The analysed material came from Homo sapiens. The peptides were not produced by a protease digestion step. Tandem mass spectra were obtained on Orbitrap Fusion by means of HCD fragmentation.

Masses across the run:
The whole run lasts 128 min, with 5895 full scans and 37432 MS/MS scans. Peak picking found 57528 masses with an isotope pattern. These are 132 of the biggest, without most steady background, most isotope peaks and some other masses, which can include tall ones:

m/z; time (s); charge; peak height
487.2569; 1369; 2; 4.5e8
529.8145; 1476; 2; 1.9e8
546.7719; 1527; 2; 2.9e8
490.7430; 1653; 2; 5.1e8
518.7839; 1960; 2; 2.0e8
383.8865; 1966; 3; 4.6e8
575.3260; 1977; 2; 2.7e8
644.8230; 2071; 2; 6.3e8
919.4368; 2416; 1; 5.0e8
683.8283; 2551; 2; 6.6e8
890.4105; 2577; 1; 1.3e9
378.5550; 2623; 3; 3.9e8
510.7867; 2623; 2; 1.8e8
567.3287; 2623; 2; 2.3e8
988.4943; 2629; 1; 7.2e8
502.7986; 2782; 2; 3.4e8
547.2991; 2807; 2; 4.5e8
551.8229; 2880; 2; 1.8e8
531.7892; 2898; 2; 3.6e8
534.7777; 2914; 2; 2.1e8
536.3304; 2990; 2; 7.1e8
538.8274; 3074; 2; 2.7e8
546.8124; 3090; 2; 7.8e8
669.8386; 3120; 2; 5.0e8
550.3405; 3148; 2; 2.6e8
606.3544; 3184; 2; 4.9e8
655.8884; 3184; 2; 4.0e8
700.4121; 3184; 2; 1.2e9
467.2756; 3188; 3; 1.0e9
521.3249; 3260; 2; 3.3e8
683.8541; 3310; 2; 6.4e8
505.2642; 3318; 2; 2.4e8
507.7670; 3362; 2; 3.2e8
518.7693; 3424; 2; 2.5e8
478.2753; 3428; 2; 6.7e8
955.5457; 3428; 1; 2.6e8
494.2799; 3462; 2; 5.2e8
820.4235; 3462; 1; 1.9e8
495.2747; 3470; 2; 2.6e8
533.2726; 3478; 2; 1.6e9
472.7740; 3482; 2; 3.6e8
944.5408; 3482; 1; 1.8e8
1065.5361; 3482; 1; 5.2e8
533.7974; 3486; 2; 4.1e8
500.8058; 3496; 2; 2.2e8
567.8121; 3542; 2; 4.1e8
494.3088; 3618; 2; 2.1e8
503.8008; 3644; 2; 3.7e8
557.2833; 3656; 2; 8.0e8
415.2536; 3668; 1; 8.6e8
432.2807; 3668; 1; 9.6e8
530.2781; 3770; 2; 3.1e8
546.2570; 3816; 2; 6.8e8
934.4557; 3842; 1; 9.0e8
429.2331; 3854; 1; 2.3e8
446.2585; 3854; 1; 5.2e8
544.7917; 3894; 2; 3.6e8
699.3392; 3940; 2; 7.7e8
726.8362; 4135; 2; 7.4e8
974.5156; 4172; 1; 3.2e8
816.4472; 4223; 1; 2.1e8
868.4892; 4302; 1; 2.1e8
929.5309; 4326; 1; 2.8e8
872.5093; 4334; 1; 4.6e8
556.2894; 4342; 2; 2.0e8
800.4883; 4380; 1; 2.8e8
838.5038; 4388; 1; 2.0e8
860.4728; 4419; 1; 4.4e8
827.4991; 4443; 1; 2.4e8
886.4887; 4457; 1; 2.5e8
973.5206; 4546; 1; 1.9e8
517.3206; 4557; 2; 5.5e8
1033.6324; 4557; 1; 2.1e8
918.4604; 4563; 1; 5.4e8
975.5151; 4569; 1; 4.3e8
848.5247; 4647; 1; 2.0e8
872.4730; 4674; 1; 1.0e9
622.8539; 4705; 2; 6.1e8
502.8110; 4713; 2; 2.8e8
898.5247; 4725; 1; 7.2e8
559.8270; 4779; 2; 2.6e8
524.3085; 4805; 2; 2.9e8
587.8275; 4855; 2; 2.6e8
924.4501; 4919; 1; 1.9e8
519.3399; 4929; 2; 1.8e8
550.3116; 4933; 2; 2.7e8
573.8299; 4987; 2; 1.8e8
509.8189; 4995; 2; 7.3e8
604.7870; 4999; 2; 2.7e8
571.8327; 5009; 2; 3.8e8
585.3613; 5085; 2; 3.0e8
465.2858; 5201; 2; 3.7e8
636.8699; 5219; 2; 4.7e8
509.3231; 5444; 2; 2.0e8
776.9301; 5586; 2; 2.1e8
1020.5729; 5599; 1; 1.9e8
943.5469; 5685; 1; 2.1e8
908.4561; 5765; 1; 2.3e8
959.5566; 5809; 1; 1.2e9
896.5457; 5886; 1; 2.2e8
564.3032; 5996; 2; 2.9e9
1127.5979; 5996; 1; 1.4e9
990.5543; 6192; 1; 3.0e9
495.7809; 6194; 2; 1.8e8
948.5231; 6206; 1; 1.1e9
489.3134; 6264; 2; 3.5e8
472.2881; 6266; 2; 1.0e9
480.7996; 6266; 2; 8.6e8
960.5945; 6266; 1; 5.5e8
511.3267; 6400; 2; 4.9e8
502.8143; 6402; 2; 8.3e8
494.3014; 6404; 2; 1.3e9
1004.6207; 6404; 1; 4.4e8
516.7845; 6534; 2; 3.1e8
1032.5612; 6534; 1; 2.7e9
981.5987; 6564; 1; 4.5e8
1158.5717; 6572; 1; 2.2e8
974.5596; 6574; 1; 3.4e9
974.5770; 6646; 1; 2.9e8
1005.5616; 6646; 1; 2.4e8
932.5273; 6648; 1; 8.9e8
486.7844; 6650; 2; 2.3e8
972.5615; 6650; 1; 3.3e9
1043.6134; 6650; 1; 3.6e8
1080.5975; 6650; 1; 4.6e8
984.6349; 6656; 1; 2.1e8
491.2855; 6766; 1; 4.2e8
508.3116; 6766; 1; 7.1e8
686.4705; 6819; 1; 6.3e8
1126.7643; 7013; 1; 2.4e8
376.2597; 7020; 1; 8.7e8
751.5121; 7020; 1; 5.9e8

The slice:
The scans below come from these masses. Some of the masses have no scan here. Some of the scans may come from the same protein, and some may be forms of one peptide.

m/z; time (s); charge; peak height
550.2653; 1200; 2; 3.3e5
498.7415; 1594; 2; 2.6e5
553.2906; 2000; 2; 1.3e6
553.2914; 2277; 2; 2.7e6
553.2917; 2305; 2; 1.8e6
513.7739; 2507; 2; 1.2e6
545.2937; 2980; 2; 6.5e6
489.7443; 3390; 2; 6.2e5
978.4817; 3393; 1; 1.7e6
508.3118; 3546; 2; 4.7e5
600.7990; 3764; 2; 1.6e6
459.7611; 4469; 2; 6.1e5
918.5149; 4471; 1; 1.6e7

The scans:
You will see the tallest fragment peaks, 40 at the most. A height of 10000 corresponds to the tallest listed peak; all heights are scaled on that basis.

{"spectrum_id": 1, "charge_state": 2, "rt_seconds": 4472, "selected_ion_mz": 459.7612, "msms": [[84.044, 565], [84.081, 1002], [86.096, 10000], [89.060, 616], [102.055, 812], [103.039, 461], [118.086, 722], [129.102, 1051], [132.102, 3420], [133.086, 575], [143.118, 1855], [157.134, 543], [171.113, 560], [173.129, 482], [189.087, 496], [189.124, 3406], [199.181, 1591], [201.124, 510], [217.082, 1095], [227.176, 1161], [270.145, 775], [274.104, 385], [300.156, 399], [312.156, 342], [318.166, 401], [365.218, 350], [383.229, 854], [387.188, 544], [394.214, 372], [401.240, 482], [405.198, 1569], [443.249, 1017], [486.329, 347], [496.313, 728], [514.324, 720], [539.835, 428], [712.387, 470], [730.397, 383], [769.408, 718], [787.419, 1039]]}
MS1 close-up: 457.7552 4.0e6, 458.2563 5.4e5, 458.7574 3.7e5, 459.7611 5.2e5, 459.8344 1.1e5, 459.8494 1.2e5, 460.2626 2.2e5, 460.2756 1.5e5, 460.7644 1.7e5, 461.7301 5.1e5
Match: ILSSISEGL (98%)
From: Exportin-7 (XPO7, Q9UIA9)
Interpreted peaks: 132.102 is y1 | 189.124 is y2 | 318.166 is y3 | 405.198 is y4 | 227.176 is b2 | 401.240 is b4 | 514.324 is b5 | 730.397 is b7 | 787.419 is b8 | 171.113 is y2-H2O | 300.156 is y3-H2O | 387.188 is y4-H2O | 383.229 is b4-H2O | 496.313 is b5-H2O | 712.387 is b7-H2O | 769.408 is b8-H2O | 199.181 is a2 | 486.329 is a5 | 173.129 is int LS-CO | 189.087 is int SE-CO | 201.124 is int LS | 217.082 is int SE | 274.104 is int SEG | 84.044 is Imm-E-H2O | 86.096 is Imm-L/I | 102.055 is Imm-E

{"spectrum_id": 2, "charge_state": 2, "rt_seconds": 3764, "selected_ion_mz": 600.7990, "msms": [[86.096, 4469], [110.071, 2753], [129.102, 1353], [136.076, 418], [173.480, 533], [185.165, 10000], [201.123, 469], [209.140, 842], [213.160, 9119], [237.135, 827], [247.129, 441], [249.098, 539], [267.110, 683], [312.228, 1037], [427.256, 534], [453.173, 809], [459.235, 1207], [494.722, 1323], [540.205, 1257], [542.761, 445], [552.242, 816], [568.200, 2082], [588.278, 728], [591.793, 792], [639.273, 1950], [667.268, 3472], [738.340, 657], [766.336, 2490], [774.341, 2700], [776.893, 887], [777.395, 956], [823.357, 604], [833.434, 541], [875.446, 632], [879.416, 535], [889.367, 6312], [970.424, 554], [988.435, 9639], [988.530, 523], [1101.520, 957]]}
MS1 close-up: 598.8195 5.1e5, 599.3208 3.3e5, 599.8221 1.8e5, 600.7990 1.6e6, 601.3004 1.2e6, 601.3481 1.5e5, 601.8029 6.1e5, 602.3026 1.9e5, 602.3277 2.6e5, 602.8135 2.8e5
Match: VLVDGEEHVGF (99%)
From: Endoplasmic reticulum membrane protein complex subunit 7 (EMC7, Q9NPA0)
Interpreted peaks: 459.235 is y4 | 588.278 is y5 | 774.341 is y7 | 889.367 is y8 | 988.435 is y9 | 494.722 is y9(2+) | 1101.520 is y10 | 213.160 is b2 | 312.228 is b3 | 427.256 is b4 | 879.416 is b8 | 970.424 is y9-H2O | 185.165 is a2 | 591.793 is prec-H2O(2+) | 209.140 is int HV-CO | 237.135 is int HV | 249.098 is int EH-H2O | 267.110 is int EH | 453.173 is int GEEH | 86.096 is Imm-L/I | 110.071 is Imm-H

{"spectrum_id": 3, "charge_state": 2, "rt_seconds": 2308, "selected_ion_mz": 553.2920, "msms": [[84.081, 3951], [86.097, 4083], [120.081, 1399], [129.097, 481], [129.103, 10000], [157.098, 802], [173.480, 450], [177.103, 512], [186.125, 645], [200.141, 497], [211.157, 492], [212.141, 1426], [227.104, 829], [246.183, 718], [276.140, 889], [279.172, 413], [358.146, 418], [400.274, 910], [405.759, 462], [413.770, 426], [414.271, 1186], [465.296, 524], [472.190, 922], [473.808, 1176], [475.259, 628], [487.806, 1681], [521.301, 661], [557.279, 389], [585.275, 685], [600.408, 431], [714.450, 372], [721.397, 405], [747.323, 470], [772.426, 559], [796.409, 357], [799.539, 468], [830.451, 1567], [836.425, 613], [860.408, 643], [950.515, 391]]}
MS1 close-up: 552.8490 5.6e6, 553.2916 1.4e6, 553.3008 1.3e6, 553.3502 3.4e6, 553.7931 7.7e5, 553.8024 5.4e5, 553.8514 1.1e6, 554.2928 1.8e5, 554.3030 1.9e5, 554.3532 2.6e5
Match: KM[Oxidation]PEMNIKV (90%)
From: Neuroblast differentiation-associated protein AHNAK (AHNAK, Q09666)
Interpreted peaks: 246.183 is y2 | 830.451 is y7 | 276.140 is b2 | 747.323 is b6 | 860.408 is b7 | 212.141 is b2-CH4SO | 796.409 is b7-CH4SO | 84.081 is Imm-K-NH3 | 86.097 is Imm-L/I

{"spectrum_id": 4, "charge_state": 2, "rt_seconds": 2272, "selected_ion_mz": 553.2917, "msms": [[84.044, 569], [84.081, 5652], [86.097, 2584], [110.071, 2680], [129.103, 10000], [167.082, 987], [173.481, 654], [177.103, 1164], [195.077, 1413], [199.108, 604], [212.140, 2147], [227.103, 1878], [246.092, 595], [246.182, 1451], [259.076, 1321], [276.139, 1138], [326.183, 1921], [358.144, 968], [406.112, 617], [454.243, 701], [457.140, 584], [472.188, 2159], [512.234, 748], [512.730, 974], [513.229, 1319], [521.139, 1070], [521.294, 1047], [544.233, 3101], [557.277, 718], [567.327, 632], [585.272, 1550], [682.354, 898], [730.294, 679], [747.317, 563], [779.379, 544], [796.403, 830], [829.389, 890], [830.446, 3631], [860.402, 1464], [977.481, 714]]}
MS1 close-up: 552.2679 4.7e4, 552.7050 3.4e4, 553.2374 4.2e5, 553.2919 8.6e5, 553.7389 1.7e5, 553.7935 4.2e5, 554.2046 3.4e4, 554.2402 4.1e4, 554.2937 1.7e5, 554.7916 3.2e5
Same precursor as scan 3. The peaks in common include scan 3's b2, b6, b7, y2 and y7.
Match: KM[Oxidation]PEMNIKV (99%)
From: Neuroblast differentiation-associated protein AHNAK (AHNAK, Q09666)
Interpreted peaks: 246.182 is y2 | 830.446 is y7 | 977.481 is y8 | 276.139 is b2 | 747.317 is b6 | 860.402 is b7 | 212.140 is b2-CH4SO | 730.294 is b6-NH3 | 796.403 is b7-CH4SO | 521.294 is prec-CH4SO(2+) | 84.044 is Imm-E-H2O | 84.081 is Imm-K-NH3 | 86.097 is Imm-L/I

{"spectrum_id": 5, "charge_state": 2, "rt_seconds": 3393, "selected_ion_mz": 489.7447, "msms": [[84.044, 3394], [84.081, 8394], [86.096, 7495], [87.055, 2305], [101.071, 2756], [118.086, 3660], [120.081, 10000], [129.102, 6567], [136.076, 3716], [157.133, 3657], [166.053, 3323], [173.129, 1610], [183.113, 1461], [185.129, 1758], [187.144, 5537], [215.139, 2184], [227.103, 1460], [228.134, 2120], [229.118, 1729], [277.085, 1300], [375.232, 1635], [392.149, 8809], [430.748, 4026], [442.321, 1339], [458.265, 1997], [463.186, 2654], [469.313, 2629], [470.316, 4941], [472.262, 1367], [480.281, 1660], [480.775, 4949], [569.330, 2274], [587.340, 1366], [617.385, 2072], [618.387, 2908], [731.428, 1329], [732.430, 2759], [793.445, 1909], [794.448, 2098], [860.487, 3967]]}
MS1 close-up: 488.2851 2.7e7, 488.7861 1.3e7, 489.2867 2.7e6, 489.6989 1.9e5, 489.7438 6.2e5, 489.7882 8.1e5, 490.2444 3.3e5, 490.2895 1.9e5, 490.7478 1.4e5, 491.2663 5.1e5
Match: TLTSLAPEM[Oxidation] (99%)
From: E3 ubiquitin-protein ligase RNF169 (RNF169, Q8NCN4)
Interpreted peaks: 166.053 is y1 | 392.149 is y3 | 463.186 is y4 | 215.139 is b2 | 587.340 is b6 | 277.085 is y2-H2O | 569.330 is b6-H2O | 187.144 is a2 | 84.044 is Imm-E-H2O | 86.096 is Imm-L/I

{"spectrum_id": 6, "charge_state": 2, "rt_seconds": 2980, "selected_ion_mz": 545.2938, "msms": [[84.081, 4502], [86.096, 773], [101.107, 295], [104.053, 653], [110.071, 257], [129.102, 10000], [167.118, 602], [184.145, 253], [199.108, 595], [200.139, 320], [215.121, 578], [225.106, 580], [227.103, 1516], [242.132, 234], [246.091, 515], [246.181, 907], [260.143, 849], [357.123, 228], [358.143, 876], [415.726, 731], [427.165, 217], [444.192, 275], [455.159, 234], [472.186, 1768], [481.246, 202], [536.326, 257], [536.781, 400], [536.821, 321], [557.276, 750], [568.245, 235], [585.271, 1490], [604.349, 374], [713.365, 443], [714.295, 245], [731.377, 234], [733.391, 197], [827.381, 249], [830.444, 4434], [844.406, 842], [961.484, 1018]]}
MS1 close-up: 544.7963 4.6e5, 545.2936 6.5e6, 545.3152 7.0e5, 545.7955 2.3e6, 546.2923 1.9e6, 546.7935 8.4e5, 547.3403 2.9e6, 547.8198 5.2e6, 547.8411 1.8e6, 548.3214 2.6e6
Against scan 4, this peptide measures about 16.00 Da lighter. Recurring here: that scan's y2 and y7. Shifted by that mass: scan 4's b2 to 260.143, b7 to 844.406, y8 to 961.484.
Match: KMPEMNIKV (99%)
From: Neuroblast differentiation-associated protein AHNAK (AHNAK, Q09666)
Interpreted peaks: 246.181 is y2 | 604.349 is y5 | 733.391 is y6 | 830.444 is y7 | 415.726 is y7(2+) | 961.484 is y8 | 481.246 is y8(2+) | 260.143 is b2 | 844.406 is b7 | 242.132 is b2-H2O | 714.295 is b6-NH3 | 827.381 is b7-NH3 | 101.107 is a1 | 536.781 is prec-NH3(2+) | 358.143 is int MPE | 472.186 is int PEMN | 585.271 is int PEMNI | 713.365 is int PEMNIK | 84.081 is Imm-K-NH3 | 86.096 is Imm-L/I | 104.053 is Imm-M

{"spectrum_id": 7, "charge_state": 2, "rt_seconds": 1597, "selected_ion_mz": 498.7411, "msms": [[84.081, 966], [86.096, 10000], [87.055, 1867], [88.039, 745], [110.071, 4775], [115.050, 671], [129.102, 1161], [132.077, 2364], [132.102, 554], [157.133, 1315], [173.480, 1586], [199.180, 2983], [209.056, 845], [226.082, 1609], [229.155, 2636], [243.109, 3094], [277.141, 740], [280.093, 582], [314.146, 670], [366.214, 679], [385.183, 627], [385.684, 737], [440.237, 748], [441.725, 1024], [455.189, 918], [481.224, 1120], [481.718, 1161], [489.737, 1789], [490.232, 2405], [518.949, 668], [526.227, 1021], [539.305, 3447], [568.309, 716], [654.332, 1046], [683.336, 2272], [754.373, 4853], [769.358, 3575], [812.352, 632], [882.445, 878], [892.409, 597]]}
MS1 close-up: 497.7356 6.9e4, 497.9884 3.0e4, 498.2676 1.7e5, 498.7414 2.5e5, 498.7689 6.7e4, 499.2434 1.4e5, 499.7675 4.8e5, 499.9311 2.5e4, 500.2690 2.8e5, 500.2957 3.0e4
Match: NQADTTHPL (99%)
From: Exportin-7 (XPO7, Q9UIA9)
Interpreted peaks: 132.102 is y1 | 229.155 is y2 | 366.214 is y3 | 568.309 is y5 | 683.336 is y6 | 754.373 is y7 | 243.109 is b2 | 314.146 is b3 | 226.082 is b2-NH3 | 87.055 is a1 | 489.737 is prec-H2O(2+) | 490.232 is prec-NH3(2+) | 455.189 is int DTTH | 86.096 is Imm-L/I | 88.039 is Imm-D | 110.071 is Imm-H

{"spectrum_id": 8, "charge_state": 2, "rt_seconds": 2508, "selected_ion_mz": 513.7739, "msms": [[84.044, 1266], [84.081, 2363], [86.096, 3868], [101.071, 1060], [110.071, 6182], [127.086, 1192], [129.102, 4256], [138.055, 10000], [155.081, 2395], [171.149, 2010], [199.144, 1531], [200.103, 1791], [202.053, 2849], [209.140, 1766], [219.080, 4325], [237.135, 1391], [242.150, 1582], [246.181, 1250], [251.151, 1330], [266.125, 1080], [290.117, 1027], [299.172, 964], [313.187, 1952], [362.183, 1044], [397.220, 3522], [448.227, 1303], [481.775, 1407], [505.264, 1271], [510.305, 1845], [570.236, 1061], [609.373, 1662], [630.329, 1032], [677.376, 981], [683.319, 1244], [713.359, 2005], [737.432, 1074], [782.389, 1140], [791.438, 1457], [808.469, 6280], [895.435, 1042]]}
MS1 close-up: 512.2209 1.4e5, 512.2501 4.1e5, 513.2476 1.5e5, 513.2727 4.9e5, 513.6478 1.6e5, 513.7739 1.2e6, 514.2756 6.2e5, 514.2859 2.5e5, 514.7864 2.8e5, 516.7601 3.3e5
Match: AM[Oxidation]AQVLHQI (99%)
From: Protein Hook homolog 1 (HOOK1, Q9UJC3)
Interpreted peaks: 397.220 is y3 | 510.305 is y4 | 609.373 is y5 | 737.432 is y6 | 808.469 is y7 | 219.080 is b2 | 290.117 is b3 | 630.329 is b6 | 448.227 is b8(2+) | 242.150 is y2-H2O | 791.438 is y7-NH3 | 155.081 is b2-CH4SO | 481.775 is prec-CH4SO(2+) | 505.264 is prec-NH3(2+) | 200.103 is int AQ | 251.151 is int LH | 266.125 is int HQ | 299.172 is int AQV | 84.044 is Imm-Q-NH3 | 86.096 is Imm-L/I | 101.071 is Imm-Q | 110.071 is Imm-H

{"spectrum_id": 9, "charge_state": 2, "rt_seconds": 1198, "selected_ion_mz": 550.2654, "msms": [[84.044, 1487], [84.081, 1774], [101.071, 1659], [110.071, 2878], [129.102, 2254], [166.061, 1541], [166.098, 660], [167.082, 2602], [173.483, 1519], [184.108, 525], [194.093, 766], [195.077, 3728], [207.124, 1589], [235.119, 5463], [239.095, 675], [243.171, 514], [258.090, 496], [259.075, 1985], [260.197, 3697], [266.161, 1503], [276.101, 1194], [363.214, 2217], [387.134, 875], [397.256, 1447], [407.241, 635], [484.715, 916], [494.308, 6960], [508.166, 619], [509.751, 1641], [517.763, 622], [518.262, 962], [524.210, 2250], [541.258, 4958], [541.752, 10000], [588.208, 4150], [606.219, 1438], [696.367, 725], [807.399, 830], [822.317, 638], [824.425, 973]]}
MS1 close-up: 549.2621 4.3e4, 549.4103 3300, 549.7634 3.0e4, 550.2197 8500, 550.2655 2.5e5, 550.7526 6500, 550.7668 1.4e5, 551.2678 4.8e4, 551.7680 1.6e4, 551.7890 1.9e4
Match: QM[Oxidation]QSDPHKL (98%)
From: Autism susceptibility gene 2 protein (AUTS2, Q8WXX7)
Interpreted peaks: 260.197 is y2 | 397.256 is y3 | 494.308 is y4 | 696.367 is y6 | 824.425 is y7 | 276.101 is b2 | 606.219 is b5 | 484.715 is b8(2+) | 243.171 is y2-NH3 | 807.399 is y7-NH3 | 258.090 is b2-H2O | 259.075 is b2-NH3 | 387.134 is b3-NH3 | 588.208 is b5-H2O | 822.317 is b7-H2O | 101.071 is a1 | 518.262 is prec-CH4SO(2+) | 541.258 is prec-H2O(2+) | 541.752 is prec-NH3(2+) | 207.124 is int PH-CO | 235.119 is int PH | 266.161 is int HK | 363.214 is int PHK | 84.044 is Imm-Q-NH3 | 84.081 is Imm-K-NH3 | 110.071 is Imm-H

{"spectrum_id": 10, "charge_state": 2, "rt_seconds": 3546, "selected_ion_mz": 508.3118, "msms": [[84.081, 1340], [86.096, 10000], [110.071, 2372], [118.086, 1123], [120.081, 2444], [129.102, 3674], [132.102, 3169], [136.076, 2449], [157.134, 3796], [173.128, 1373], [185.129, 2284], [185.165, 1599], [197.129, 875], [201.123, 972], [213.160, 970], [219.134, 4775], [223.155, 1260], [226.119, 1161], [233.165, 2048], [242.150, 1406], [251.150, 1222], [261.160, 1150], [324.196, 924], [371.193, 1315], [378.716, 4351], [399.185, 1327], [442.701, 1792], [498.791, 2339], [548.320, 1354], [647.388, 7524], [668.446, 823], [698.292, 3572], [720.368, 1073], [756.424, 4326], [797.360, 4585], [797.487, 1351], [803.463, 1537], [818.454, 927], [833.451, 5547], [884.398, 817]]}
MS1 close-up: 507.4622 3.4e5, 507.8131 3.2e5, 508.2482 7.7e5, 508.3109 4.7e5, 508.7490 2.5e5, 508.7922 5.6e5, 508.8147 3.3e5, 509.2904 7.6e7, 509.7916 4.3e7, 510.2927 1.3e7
Match: VLSRLVETV (60%) or VLSRLVESL (15%)
Another sequence also explains some of the peaks.
From: Protein furry homolog-like (FRYL, O94915), if the peptide is right
Interpreted peaks (top candidate): 118.086 is y1 | 219.134 is y2 | 803.463 is y7 | 213.160 is b2 | 668.446 is b6 | 797.487 is b7 | 201.123 is y2-H2O | 185.165 is a2 | 86.096 is Imm-L/I
Likely interfering peptide: ALGEPLYRV/2 at m/z 509.29, with 185.129 is b2 | 242.150 is b3 | 371.193 is b4 | 647.388 is y5 | 833.451 is y7

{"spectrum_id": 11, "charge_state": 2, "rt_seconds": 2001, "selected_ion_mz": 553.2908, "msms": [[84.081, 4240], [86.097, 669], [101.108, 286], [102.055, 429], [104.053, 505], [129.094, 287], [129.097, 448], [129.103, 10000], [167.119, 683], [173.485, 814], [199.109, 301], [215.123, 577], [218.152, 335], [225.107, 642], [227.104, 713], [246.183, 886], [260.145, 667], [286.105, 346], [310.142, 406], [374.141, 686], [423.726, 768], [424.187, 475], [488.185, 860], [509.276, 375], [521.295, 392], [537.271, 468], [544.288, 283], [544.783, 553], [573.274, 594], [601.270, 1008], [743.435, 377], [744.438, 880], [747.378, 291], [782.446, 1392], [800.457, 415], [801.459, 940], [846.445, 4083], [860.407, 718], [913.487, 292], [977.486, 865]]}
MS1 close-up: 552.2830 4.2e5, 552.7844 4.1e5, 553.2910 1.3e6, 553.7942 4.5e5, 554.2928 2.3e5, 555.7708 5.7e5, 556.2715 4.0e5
Same precursor as scan 4, but 5 min earlier. A modification may sit on another residue here, which would move the fragments between the two sites. Shared peaks include scan 4's b7, y2 and y8.
Match: KMPEM[Oxidation]NIKV (90%)
From: Neuroblast differentiation-associated protein AHNAK (AHNAK, Q09666)
Interpreted peaks: 246.183 is y2 | 846.445 is y7 | 423.726 is y7(2+) | 977.486 is y8 | 260.145 is b2 | 860.407 is b7 | 782.446 is y7-CH4SO | 913.487 is y8-CH4SO | 101.108 is a1 | 521.295 is prec-CH4SO(2+) | 544.288 is prec-H2O(2+) | 544.783 is prec-NH3(2+) | 374.141 is int PEM[Oxidation] | 488.185 is int PEM[Oxidation]N | 601.270 is int PEM[Oxidation]NI | 84.081 is Imm-K-NH3 | 86.097 is Imm-L/I | 102.055 is Imm-E | 104.053 is Imm-M

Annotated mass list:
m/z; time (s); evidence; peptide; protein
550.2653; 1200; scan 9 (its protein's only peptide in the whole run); QM[Oxidation]QSDPHKL; AUTS2 (rests on one peptide)
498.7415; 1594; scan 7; NQADTTHPL; XPO7
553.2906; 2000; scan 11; KMPEM[Oxidation]NIKV; AHNAK
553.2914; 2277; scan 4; KM[Oxidation]PEMNIKV; AHNAK
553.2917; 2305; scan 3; KM[Oxidation]PEMNIKV; AHNAK
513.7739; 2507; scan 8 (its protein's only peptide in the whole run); AM[Oxidation]AQVLHQI; HOOK1 (rests on one peptide)
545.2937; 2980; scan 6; KMPEMNIKV; AHNAK
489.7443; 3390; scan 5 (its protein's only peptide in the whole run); TLTSLAPEM[Oxidation]; RNF169 (rests on one peptide)
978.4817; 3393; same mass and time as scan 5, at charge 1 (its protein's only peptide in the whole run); TLTSLAPEM[Oxidation]; RNF169 (rests on one peptide)
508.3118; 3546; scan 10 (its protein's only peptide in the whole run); VLSRLVETV (uncertain); FRYL, if the peptide is right (rests on one peptide)
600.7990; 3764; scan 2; VLVDGEEHVGF; EMC7
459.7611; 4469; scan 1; ILSSISEGL; XPO7
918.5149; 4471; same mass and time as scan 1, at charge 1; ILSSISEGL; XPO7

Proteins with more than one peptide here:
- Scans 1 and 7: 2 peptides of Exportin-7 (XPO7, Q9UIA9). These scans cover residues 163-171 and 916-924 of its 1087 residues.